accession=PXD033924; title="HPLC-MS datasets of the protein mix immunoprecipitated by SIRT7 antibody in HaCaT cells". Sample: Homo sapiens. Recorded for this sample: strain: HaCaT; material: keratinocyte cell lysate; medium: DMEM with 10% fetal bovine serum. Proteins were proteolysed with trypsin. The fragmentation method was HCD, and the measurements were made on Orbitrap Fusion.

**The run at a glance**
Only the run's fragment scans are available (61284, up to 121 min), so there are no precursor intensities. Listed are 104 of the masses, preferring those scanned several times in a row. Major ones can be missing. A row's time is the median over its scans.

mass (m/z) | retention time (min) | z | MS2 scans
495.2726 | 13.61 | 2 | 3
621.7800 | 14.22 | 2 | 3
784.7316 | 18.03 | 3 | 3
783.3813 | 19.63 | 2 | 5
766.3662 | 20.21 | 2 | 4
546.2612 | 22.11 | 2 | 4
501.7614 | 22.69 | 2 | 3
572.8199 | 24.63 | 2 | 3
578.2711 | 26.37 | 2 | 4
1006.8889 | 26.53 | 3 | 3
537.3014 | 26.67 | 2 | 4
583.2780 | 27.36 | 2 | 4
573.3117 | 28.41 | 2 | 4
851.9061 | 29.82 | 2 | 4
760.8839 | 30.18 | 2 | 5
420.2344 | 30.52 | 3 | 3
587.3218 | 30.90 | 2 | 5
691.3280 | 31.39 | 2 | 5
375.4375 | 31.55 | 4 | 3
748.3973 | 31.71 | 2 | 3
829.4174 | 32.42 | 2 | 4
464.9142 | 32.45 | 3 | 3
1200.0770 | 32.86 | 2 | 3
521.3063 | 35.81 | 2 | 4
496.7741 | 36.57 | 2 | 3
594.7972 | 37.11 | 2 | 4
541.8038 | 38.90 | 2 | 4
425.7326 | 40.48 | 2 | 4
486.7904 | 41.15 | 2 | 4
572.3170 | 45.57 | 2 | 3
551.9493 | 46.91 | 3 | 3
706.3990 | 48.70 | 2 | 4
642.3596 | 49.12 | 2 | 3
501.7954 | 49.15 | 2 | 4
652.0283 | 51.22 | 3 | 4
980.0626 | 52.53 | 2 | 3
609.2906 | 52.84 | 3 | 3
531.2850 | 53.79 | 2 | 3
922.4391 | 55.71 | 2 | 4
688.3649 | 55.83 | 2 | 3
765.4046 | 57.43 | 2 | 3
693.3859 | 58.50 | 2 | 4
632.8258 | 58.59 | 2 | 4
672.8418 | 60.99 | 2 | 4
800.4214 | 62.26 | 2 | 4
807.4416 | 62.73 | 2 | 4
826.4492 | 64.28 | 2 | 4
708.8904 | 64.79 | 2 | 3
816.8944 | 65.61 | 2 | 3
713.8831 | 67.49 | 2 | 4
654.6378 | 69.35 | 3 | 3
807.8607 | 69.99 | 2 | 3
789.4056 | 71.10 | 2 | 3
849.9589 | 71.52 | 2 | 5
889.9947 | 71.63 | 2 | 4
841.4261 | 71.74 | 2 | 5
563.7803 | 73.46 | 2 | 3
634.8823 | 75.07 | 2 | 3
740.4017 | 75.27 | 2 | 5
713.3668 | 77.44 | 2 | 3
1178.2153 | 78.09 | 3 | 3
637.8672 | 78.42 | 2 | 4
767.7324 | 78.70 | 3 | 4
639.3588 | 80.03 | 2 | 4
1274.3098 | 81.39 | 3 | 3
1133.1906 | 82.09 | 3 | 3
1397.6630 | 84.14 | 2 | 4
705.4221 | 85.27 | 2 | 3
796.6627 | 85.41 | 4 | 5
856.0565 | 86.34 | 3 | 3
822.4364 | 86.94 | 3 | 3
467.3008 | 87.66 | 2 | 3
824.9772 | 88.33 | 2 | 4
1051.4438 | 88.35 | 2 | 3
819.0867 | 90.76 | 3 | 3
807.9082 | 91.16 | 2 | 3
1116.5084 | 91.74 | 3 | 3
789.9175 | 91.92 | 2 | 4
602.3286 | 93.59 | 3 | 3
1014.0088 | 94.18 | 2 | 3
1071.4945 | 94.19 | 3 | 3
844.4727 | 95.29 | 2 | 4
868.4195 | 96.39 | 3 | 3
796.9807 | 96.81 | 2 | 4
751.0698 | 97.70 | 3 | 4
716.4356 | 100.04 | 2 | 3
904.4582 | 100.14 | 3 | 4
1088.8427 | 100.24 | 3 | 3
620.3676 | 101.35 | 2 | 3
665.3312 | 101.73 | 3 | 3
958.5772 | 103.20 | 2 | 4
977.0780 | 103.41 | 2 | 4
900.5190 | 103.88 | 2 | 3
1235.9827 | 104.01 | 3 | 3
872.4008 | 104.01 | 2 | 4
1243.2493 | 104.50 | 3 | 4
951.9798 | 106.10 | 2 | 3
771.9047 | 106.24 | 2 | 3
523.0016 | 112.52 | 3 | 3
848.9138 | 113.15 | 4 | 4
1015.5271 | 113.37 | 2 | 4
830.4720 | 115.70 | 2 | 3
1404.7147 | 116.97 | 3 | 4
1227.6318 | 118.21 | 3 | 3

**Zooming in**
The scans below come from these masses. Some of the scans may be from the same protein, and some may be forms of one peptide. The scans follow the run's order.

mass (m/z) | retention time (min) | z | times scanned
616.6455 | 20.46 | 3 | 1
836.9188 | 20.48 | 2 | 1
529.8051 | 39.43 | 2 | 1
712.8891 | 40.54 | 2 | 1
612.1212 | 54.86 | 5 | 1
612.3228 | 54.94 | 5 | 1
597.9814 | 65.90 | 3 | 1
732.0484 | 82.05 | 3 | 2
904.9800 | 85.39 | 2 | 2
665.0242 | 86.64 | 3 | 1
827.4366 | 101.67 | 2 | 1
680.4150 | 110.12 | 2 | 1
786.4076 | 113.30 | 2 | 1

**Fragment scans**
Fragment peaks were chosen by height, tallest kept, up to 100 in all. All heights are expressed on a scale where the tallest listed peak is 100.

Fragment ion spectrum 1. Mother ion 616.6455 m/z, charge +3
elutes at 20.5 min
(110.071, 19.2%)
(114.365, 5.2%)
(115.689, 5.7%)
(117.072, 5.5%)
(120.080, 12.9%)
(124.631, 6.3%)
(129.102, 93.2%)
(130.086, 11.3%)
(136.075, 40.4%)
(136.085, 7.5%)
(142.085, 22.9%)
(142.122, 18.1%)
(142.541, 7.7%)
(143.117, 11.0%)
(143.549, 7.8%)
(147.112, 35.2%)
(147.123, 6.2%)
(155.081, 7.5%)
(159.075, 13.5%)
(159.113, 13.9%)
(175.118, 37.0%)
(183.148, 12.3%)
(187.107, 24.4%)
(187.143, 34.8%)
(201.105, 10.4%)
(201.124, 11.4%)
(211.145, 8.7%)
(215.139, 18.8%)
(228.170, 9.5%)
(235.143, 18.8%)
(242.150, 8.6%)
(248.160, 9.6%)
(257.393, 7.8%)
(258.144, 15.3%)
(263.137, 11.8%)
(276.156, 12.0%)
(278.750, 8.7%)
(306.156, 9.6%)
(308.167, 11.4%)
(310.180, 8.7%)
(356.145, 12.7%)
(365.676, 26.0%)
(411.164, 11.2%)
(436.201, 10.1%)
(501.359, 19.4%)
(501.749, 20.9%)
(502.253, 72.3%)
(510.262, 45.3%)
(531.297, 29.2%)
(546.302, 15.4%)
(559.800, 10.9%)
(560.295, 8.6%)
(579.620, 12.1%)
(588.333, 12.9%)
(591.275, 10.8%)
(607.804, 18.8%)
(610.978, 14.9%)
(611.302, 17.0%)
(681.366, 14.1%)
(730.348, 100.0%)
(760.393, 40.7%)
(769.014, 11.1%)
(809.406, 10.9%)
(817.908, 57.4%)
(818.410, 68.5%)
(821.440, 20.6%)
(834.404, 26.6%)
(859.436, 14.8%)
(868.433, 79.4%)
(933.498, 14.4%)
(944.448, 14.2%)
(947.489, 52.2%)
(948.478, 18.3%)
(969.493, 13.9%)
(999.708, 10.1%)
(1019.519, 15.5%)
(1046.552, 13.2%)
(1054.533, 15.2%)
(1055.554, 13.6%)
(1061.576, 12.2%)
Likeliest peptide: KVKEQYQDVPMPEEK
ID confidence: confident
Could also be: n/a
Protein: Plakophilin-2 (PKP2, Q99959)
Fragment ions: y1 147.112, y2 276.156, y4 502.253, y6 730.348, y6²⁺ 365.676, y8 944.448, b2 228.170, b8 1019.519, b8²⁺ 510.262, b9²⁺ 559.800, y1-H2O 129.102, y1-NH3 130.086, y2-H2O 258.144, b2-NH3 211.145, b8-NH3²⁺ 501.749, parent-NH3³⁺ 610.978, internal PEE 356.145, immonium Y 136.075

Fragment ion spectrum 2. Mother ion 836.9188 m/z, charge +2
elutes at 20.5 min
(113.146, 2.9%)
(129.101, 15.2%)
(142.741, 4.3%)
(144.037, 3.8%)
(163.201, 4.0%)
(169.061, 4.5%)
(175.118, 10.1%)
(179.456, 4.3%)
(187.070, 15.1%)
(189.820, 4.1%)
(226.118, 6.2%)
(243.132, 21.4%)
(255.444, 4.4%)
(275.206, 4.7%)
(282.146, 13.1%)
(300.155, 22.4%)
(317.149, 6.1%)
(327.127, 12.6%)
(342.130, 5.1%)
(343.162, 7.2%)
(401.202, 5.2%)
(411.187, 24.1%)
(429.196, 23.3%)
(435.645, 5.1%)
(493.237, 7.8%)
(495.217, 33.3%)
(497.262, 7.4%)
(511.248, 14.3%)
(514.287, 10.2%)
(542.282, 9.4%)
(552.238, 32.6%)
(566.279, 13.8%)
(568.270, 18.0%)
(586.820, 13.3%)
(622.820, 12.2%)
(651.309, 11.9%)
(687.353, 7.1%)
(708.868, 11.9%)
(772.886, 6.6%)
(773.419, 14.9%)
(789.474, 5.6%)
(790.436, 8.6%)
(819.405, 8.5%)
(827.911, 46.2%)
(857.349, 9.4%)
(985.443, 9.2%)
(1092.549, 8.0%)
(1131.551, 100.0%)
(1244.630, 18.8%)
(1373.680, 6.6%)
Likeliest peptide: EGLELPEDEEEKKK
ID confidence: fairly confident
Could also be: n/a
Protein: Heat shock protein HSP 90-beta (HSP90AB1, P08238) (or a close relative)
Fragment ions: y2 275.206, y6 790.436, y9 1131.551, y9²⁺ 566.279, y10 1244.630, y10²⁺ 622.820, y11 1373.680, y11²⁺ 687.353, b2 187.070, b3 300.155, b4 429.196, b5 542.282, y1-H2O 129.101, b2-H2O 169.061, b3-H2O 282.146, b4-H2O 411.187, a4 401.202, a5 514.287, parent-H2O²⁺ 827.911, internal LE 243.132, internal PED 342.130

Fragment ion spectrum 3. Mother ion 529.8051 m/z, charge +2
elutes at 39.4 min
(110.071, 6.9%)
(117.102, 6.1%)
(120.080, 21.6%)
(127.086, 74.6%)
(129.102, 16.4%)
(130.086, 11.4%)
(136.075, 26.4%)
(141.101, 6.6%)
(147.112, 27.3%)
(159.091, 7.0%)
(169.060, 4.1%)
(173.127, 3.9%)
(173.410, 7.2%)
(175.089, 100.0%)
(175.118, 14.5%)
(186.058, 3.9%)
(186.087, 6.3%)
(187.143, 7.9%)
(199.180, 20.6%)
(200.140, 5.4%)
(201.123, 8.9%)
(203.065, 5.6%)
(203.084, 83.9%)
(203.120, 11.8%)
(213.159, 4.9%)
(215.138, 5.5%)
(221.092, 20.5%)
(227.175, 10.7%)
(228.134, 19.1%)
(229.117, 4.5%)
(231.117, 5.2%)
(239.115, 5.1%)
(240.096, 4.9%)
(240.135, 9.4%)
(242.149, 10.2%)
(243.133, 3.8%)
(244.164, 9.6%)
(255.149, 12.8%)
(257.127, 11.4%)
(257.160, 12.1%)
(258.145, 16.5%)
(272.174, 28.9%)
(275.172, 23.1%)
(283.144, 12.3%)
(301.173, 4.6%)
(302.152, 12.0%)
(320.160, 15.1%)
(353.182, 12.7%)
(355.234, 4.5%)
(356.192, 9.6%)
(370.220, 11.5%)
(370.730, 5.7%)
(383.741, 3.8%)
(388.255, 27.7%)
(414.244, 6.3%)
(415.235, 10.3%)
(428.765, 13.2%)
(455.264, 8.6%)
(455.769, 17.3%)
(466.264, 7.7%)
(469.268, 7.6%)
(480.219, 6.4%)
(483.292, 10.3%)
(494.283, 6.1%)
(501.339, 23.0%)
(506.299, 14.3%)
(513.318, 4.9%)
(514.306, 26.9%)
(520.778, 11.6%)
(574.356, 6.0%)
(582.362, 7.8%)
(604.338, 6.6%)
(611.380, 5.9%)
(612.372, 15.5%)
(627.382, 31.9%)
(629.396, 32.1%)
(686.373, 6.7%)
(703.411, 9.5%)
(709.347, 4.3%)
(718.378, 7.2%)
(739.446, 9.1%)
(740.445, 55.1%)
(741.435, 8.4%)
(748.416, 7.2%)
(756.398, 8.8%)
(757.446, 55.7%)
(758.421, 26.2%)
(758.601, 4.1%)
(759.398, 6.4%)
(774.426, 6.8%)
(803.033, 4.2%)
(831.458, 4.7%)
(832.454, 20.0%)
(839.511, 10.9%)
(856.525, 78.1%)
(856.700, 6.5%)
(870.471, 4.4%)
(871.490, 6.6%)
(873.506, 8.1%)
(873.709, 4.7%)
Likeliest peptide: AMVQQLLQK
ID confidence: confident
Could also be: n/a
Protein: Probable ATP-dependent RNA helicase DDX10 (DDX10, Q13206)
Fragment ions: y1 147.112, y2 275.172, y3 388.255, y4 501.339, y5 629.396, y6 757.446, y7 856.525, y7²⁺ 428.765, y8²⁺ 494.283, b2 203.084, b3 302.152, y1-H2O 129.102, y1-NH3 130.086, y2-H2O 257.160, y2-NH3 258.145, y5-NH3 612.372, a2 175.089, internal QLL 355.234, internal VQQ 356.192, internal QQLL 483.292

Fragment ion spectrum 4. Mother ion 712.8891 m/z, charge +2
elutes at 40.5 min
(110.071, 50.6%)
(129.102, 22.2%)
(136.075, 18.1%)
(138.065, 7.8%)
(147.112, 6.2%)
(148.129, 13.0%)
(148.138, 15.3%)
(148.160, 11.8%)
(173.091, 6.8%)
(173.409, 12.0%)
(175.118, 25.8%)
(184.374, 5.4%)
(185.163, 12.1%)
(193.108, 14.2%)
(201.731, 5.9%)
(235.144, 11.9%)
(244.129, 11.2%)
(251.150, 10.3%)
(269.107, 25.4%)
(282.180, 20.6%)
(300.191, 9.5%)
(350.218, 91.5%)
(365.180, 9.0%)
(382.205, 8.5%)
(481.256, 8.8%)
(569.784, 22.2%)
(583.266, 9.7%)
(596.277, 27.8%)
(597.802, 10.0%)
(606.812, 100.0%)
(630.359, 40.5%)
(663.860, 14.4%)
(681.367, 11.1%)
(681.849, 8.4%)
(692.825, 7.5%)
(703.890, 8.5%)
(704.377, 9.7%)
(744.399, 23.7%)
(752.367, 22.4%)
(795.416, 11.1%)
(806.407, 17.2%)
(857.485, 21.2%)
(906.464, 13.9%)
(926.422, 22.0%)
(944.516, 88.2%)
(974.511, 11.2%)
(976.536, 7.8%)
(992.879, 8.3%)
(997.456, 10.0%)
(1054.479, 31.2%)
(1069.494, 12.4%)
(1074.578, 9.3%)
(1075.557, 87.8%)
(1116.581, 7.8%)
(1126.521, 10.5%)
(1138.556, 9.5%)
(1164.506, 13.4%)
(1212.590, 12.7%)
Likeliest peptide: VLHMSLNPTSVAR
ID confidence: confident
Could also be: n/a
Protein: Mitotic spindle assembly checkpoint protein MAD1 (MAD1L1, Q9Y6D9)
Fragment ions: y1 175.118, y6 630.359, y7 744.399, y8 857.485, y9 944.516, y10 1075.557, y11²⁺ 606.812, b3 350.218, b4 481.256, b6 681.367, b7 795.416, y11-H2O²⁺ 597.802, a2 185.163, parent-H2O²⁺ 703.890, parent-NH3²⁺ 704.377, internal LH 251.150, internal HM 269.107, immonium H 110.071

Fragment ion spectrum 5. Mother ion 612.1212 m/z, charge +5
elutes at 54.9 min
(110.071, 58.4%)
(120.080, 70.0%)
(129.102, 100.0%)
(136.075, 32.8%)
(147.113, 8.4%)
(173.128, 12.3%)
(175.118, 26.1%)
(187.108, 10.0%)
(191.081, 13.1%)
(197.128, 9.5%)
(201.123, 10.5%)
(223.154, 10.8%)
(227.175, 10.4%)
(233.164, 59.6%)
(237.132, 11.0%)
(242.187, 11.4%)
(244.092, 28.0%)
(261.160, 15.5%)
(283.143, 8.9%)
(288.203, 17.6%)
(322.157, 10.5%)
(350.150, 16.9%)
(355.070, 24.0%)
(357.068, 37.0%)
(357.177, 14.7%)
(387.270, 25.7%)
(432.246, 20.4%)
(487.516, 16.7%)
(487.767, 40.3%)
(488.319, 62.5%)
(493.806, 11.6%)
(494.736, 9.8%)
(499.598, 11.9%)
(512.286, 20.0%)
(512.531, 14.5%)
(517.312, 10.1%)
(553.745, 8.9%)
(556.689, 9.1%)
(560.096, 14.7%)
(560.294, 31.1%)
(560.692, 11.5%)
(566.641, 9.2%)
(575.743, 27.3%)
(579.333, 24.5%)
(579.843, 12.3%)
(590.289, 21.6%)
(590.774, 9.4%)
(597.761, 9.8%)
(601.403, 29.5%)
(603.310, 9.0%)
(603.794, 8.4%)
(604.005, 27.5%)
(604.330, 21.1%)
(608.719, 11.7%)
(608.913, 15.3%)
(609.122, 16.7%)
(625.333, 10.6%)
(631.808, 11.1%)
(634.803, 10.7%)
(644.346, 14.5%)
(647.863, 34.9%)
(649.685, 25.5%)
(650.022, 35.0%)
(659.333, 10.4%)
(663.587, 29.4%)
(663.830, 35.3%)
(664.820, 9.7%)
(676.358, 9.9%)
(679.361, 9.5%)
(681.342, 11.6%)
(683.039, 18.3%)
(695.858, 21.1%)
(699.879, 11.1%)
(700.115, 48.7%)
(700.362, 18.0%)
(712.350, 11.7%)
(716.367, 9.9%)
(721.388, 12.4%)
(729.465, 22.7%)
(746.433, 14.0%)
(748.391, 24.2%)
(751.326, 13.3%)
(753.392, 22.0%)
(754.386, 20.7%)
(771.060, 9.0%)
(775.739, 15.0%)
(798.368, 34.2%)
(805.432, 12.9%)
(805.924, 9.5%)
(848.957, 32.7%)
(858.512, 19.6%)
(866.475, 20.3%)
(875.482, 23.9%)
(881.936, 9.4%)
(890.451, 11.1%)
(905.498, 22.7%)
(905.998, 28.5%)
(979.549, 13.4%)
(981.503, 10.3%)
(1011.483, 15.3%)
Likeliest peptide: FLKQDTYDVHLSLSDHGNKEQLTVIR
ID confidence: confident
Could also be: n/a
Protein: Cadherin-3 (CDH3, P22223)
Fragment ions: y1 175.118, y2 288.203, y3 387.270, y4 488.319, y5 601.403, y6 729.465, y7 858.512, y8²⁺ 493.806, y10²⁺ 579.333, y11²⁺ 647.863, y11³⁺ 432.246, y13³⁺ 499.598, y14²⁺ 805.432, y15²⁺ 848.957, y16²⁺ 905.498, y16³⁺ 604.005, y17³⁺ 649.685, y24⁵⁺ 560.096, b2 261.160, b4 517.312, b8 1011.483, b15²⁺ 881.936, b6-NH3 716.367, a2 233.164, parent-NH3⁵⁺ 608.719, immonium H 110.071, immonium F 120.080, immonium Y 136.075, y24⁵⁺ M+1 560.294, y17³⁺ M+1 650.022, y16²⁺ M+1 905.998

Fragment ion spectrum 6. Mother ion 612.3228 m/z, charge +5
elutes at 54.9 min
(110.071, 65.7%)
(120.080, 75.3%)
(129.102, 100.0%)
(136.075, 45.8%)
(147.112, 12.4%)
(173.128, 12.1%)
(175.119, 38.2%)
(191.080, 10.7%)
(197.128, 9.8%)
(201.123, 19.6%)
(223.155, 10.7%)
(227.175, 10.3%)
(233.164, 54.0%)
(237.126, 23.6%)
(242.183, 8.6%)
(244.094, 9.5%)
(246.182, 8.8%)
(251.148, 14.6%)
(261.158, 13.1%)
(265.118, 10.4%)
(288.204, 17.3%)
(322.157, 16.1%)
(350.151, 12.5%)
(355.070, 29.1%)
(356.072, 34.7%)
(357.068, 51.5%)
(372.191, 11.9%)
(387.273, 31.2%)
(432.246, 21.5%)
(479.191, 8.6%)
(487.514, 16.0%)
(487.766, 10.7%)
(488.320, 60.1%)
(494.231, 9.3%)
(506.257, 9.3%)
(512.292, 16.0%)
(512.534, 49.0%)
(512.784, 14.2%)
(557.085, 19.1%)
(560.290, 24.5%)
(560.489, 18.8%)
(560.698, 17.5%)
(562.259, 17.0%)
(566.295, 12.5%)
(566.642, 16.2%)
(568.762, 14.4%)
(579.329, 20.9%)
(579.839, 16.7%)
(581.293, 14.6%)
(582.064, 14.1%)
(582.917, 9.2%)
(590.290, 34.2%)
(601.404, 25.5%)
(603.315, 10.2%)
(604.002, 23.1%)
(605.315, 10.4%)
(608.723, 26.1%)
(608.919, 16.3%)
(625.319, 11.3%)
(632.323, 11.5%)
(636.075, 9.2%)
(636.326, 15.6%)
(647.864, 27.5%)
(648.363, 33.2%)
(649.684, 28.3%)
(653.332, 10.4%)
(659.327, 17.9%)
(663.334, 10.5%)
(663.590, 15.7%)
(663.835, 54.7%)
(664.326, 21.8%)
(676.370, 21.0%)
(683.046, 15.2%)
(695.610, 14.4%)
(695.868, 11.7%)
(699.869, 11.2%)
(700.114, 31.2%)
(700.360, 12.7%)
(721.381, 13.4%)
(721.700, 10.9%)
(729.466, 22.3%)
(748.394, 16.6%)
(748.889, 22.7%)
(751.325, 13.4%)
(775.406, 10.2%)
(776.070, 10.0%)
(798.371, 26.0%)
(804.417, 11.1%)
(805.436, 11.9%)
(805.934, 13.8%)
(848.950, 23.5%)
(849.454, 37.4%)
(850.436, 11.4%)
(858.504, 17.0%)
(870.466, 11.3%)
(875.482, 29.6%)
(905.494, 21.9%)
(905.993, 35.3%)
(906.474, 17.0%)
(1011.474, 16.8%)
Likeliest peptide: FLKQDTYDVHLSLSDHGNKEQLTVIR as its M+1 isotope
ID confidence: confident
Could also be: n/a
Protein: Cadherin-3 (CDH3, P22223)
Fragment ions: y1 175.119, y2 288.204, y3 387.273, y4 488.320, y5 601.404, y6 729.466, y7 858.504, y10²⁺ 579.329, y11²⁺ 647.864, y11³⁺ 432.246, y13²⁺ 748.889, y14²⁺ 805.436, y15²⁺ 848.950, y15³⁺ 566.295, y16²⁺ 905.494, y16³⁺ 604.002, y17³⁺ 649.684, y20³⁺ 775.406, b2 261.158, b8 1011.474, a2 233.164, parent-NH3⁵⁺ 608.723, internal KQD 372.191, immonium H 110.071, immonium F 120.080, immonium Y 136.075, parent-NH3⁵⁺ M+1 608.919, y11²⁺ M+1 648.363, y14²⁺ M+1 805.934, y15²⁺ M+1 849.454, y16²⁺ M+1 905.993

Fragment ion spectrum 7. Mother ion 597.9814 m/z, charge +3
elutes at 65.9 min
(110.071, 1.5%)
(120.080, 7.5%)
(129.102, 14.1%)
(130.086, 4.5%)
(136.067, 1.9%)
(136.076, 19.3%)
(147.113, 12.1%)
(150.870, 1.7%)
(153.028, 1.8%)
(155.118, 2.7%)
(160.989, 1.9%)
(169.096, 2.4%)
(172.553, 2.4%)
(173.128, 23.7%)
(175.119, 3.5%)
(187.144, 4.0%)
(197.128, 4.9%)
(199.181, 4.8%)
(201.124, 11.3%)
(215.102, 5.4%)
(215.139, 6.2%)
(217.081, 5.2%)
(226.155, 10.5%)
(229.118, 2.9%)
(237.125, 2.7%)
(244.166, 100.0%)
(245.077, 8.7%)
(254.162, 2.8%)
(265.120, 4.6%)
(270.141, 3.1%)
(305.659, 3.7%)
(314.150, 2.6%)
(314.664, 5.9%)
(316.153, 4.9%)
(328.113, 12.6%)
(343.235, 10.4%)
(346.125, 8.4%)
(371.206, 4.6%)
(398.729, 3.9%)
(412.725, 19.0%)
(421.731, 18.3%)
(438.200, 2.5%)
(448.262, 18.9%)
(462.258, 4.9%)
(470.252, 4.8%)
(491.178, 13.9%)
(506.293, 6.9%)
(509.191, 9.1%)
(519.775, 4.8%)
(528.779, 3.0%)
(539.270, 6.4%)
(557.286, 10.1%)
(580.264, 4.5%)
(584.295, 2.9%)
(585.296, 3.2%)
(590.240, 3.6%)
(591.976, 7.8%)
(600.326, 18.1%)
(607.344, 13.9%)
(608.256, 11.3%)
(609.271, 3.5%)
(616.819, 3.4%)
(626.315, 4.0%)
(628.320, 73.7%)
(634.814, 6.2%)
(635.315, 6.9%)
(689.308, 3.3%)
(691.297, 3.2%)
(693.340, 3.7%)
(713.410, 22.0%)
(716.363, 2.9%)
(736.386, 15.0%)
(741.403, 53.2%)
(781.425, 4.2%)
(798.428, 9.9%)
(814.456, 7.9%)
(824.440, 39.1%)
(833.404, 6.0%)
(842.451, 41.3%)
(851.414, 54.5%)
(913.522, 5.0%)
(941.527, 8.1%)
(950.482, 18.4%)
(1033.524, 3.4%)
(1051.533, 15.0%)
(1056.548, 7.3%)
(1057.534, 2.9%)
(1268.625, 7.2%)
Likeliest peptide: EANSIIITPGYGLC[+71.0371]AAK
ID confidence: fairly confident
Could also be: n/a
Protein: NAD(P) transhydrogenase, mitochondrial (NNT, Q13423)
Fragment ions: y1 147.113, y9 950.482, y10 1051.533, b6 628.320, b7 741.403, b8 842.451, y1-H2O 129.102, y1-NH3 130.086, y2-NH3 201.124, y10-H2O 1033.524, b8-H2O 824.440, a7 713.410, a8 814.456, parent-H2O³⁺ 591.976, immonium Y 136.076

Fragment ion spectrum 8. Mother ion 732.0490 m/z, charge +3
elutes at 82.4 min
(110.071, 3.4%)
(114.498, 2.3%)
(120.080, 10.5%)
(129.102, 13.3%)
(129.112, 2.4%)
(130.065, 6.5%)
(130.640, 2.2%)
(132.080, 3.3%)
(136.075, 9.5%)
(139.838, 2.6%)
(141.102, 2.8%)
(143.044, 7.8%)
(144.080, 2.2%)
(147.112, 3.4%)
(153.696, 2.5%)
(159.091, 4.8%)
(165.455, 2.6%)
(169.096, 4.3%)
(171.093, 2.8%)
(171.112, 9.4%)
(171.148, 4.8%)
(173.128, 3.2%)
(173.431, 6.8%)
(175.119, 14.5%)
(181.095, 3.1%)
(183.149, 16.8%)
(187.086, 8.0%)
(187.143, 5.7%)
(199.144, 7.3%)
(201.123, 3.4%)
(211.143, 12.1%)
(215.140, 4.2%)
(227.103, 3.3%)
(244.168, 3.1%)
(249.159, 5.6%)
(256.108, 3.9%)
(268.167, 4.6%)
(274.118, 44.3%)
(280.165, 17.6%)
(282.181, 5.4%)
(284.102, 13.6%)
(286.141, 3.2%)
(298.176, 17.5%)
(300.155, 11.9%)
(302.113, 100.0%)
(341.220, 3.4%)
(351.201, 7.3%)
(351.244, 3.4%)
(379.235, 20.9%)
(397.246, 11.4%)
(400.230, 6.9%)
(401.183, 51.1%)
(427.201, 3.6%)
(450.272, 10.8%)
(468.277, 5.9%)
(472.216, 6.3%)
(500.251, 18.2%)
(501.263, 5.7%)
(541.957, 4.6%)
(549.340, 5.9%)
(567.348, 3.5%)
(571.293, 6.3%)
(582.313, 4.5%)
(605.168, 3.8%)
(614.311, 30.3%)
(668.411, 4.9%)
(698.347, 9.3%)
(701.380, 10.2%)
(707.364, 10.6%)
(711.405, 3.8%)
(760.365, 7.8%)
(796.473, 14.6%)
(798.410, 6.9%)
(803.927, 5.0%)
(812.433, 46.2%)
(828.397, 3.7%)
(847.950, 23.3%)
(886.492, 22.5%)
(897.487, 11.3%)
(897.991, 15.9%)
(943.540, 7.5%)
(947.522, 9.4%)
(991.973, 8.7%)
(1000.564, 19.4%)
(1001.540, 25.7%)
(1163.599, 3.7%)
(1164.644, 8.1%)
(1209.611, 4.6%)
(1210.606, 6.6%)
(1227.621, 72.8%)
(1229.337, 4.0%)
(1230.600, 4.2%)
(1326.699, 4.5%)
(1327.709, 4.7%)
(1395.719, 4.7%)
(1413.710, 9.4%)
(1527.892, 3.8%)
Likeliest peptide: DWVVAPISVPEN[Deamidated]GKGPFPQR
ID confidence: confident
Could also be: n/a
Protein: Cadherin-3 (CDH3, P22223)
Fragment ions: y1 175.119, y3 400.230, y6 701.380, y8 886.492, y9²⁺ 501.263, y11 1227.621, y11²⁺ 614.311, y12 1326.699, y13 1413.710, y13²⁺ 707.364, y15²⁺ 812.433, y16²⁺ 847.950, y17²⁺ 897.487, b2 302.113, b3 401.183, b4 500.251, b5 571.293, y11-H2O 1209.611, y11-NH3 1210.606, y13-H2O 1395.719, y13-H2O²⁺ 698.347, y15-NH3²⁺ 803.927, b2-H2O 284.102, a2 274.118, internal AP-CO 141.102, internal AP 169.096, internal VA 171.112, internal VV-CO 171.148, internal IS-CO 173.128, internal PI-CO 183.149, internal VV 199.144, internal IS 201.123, internal PI 211.143, internal PE 227.103, internal VAP 268.167, internal PIS-H2O 280.165, internal API 282.181, internal PIS 298.176, internal PISV 397.246, immonium F 120.080, immonium W 159.091, y17²⁺ M+1 897.991, y12 M+1 1327.709

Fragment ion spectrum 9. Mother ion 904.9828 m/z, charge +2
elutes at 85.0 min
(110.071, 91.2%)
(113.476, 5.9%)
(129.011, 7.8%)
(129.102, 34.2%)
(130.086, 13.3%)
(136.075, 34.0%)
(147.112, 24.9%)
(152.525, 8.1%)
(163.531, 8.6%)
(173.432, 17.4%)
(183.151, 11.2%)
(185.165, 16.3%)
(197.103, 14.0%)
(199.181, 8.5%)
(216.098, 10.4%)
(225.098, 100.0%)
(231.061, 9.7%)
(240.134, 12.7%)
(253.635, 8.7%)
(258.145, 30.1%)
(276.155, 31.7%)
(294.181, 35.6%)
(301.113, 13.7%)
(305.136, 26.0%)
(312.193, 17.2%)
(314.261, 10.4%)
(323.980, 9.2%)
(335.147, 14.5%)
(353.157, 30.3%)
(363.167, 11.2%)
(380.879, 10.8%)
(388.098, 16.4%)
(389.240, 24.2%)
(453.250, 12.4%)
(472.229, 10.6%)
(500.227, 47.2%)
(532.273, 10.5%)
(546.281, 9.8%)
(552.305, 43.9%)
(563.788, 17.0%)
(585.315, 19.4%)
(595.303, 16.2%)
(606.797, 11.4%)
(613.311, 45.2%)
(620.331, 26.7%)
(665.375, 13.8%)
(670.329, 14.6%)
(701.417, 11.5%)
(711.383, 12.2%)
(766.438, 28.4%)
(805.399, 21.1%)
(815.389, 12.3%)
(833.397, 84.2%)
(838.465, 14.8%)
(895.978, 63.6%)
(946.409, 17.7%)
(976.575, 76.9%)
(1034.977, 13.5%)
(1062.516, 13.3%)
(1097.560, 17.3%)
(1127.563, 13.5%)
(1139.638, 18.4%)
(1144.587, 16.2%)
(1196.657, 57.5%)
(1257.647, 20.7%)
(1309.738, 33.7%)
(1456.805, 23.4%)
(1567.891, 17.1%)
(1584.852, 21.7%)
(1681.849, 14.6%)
Likeliest peptide: HSQFIGYPITLYLEK
ID confidence: tentative
Could also be: HSQFLGYPITLYLEK [tentative]
Mass alone cannot separate the I and L versions.
Protein: Heat shock protein HSP 90-beta (HSP90AB1, P08238) (or a close relative)
Fragment ions under the best match: y1 147.112, y2 276.155, y3 389.240, y4 552.305, y5 665.375, y6 766.438, y8 976.575, y9 1139.638, y10 1196.657, y11 1309.738, y12 1456.805, y13 1584.852, b2 225.098, b3 353.157, b4 500.227, b5 613.311, b6 670.329, b7 833.397, b10 1144.587, b11 1257.647, y1-H2O 129.102, y1-NH3 130.086, y2-H2O 258.145, b3-H2O 335.147, b5-H2O 595.303, b7-H2O 815.389, b10-NH3 1127.563, b10-H2O²⁺ 563.788, b11-H2O²⁺ 620.331, a2 197.103, a4 472.229, a5 585.315, a7 805.399, parent-H2O²⁺ 895.978, internal SQ 216.098, internal PIT-H2O 294.181, internal PIT 312.193, internal SQF 363.167, immonium H 110.071, immonium Y 136.075

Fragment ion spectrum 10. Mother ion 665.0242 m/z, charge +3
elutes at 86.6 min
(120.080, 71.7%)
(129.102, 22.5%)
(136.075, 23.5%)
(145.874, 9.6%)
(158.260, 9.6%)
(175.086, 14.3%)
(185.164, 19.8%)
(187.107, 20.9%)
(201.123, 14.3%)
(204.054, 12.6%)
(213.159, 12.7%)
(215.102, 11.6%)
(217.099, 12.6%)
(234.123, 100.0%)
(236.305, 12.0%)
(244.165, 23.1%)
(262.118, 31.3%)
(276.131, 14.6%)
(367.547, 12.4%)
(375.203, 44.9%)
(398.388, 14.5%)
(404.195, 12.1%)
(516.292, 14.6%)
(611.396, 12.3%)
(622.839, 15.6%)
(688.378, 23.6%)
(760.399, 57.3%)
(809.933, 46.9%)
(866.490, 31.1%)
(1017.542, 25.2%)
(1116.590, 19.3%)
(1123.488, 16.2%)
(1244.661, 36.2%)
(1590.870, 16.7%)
Likeliest peptide: NFLVFQGAVESIAMKNPK
ID confidence: fairly confident
Could also be: n/a
Protein: Structural maintenance of chromosomes protein 1A (SMC1A, Q14683)
Fragment ions: y2 244.165, y6 688.378, y9 1017.542, y10 1116.590, y12 1244.661, y12²⁺ 622.839, y14²⁺ 760.399, y15²⁺ 809.933, b2 262.118, b3 375.203, y1-H2O 129.102, a2 234.123, internal LV-CO 185.164, internal SI 201.123, internal LV 213.159, internal FQ 276.131, internal FQGA 404.195, immonium F 120.080

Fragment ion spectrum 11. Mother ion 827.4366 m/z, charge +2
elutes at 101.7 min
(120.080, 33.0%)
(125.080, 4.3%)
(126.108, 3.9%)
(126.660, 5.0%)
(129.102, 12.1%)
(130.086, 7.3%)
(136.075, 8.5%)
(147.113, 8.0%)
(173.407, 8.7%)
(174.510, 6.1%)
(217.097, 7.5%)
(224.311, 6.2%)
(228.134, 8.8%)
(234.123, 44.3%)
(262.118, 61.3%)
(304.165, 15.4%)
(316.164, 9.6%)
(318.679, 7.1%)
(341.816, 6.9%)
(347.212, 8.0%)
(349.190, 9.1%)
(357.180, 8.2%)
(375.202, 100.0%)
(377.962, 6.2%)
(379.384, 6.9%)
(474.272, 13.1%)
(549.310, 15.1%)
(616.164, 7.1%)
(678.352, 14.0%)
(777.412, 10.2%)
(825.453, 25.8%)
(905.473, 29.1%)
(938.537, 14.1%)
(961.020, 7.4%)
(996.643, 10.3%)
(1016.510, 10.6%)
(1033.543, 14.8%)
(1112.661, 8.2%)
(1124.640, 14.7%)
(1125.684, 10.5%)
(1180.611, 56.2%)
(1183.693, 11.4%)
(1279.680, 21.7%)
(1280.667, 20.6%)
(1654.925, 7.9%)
Against scan 10, the neutral mass is about 339.19 Da lighter. Recurring here: scan 10's b2 and b3. Moved by the same mass: that scan's y6 to 349.190 (y3 here), y9 to 678.352 (y6 here), y10 to 777.412 (y7 here), y12 to 905.473 (y9 here).
Likeliest peptide: NFLVFQGAVESIAMK
ID confidence: confident
Could also be: n/a
Protein: Structural maintenance of chromosomes protein 1A (SMC1A, Q14683)
Fragment ions: y1 147.113, y3 349.190, y5 549.310, y6 678.352, y7 777.412, y9 905.473, y10 1033.543, y11 1180.611, y12 1279.680, b2 262.118, b3 375.202, b4 474.272, y1-H2O 129.102, y1-NH3 130.086, y10-NH3 1016.510, a2 234.123, a3 347.212, internal GAV 228.134, internal GAVE 357.180, immonium F 120.080
Likely also present: GVFVQSVLPYFVATK, charge 2, m/z 827.97; its peaks: b3 304.165, y7 825.453, y8 938.537, y10 1124.640

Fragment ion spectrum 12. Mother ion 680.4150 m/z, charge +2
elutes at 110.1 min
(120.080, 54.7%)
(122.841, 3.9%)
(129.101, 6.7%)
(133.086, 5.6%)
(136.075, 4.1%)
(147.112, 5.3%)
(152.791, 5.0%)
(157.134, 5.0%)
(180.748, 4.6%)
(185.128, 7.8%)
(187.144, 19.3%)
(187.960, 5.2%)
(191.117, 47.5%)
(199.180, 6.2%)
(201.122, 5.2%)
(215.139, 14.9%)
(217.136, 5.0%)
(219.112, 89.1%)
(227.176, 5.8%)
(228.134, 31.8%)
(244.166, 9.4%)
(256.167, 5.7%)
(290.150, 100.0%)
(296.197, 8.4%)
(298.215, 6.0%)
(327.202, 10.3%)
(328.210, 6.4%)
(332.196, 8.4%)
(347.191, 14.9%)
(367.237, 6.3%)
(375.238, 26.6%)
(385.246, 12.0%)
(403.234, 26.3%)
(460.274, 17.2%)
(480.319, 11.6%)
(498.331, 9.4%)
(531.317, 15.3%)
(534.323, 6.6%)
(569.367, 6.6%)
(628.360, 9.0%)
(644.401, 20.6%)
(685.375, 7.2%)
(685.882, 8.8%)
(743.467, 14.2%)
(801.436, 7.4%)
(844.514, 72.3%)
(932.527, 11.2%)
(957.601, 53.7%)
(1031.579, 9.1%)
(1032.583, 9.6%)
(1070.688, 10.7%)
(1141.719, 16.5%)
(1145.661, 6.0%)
Likeliest peptide: FAALITVLALAEK
ID confidence: confident
Could also be: n/a
Protein: HEAT repeat-containing protein 1 (HEATR1, Q9H583)
Fragment ions: y1 147.112, y3 347.191, y4 460.274, y5 531.317, y6 644.401, y7 743.467, y8 844.514, y9 957.601, y10 1070.688, y11 1141.719, b2 219.112, b3 290.150, b4 403.234, y1-H2O 129.101, a2 191.117, a4 375.238, internal AL-CO 157.134, internal AL 185.128, internal IT-CO 187.144, internal LI-CO 199.180, internal TV 201.122, internal IT 215.139, internal LI 227.176, internal AAL 256.167, internal ALI 298.215, internal TVLA 385.246, immonium F 120.080

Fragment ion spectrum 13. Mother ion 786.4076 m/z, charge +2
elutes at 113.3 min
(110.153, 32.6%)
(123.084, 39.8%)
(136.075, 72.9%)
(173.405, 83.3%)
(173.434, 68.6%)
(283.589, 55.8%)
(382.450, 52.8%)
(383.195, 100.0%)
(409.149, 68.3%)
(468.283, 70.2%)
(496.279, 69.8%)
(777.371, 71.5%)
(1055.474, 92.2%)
Likeliest peptide: [Gln->pyro-Glu]-QITGLLWNLSSNDK
ID confidence: tentative
Could also be: n/a
Protein: a variant or close relative of Plakophilin-2 (PKP2, Q99959), if the peptide is right
Fragment ions: y7 777.371, b4 383.195, b5 496.279, a5 468.283

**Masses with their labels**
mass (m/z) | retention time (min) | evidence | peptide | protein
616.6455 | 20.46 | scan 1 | KVKEQYQDVPMPEEK | PKP2
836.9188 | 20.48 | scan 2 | EGLELPEDEEEKKK | HSP90AB1 (or a close relative)
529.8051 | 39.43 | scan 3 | AMVQQLLQK | DDX10
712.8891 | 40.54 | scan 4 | VLHMSLNPTSVAR | MAD1L1
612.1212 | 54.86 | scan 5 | FLKQDTYDVHLSLSDHGNKEQLTVIR | CDH3
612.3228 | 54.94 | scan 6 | FLKQDTYDVHLSLSDHGNKEQLTVIR as its M+1 isotope | CDH3
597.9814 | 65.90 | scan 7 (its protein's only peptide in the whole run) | EANSIIITPGYGLC[+71.0371]AAK | NNT (rests on one peptide)
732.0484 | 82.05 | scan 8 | DWVVAPISVPEN[Deamidated]GKGPFPQR | CDH3
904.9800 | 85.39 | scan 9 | HSQFIGYPITLYLEK (I or L uncertain) | HSP90AB1 (or a close relative)
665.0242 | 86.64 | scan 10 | NFLVFQGAVESIAMKNPK | SMC1A
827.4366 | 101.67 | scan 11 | NFLVFQGAVESIAMK | SMC1A
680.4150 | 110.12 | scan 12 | FAALITVLALAEK | HEATR1
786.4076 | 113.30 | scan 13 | [Gln->pyro-Glu]-QITGLLWNLSSNDK (uncertain) | a variant or close relative of PKP2, if the peptide is right

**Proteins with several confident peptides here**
- Scans 2 and 9: 2 peptides of Heat shock protein HSP 90-beta (HSP90AB1, P08238). These scans cover residues 205-219 and 539-552 of its 724 residues. Each could also come from a close relative.
- Scans 5, 6 and 8: 2 peptides of Cadherin-3 (CDH3, P22223). These scans cover residues 108-127 and 609-634 of its 829 residues.
- Scans 10 and 11: 2 peptides of Structural maintenance of chromosomes protein 1A (SMC1A, Q14683). These scans cover residues 132-149 of its 1233 residues.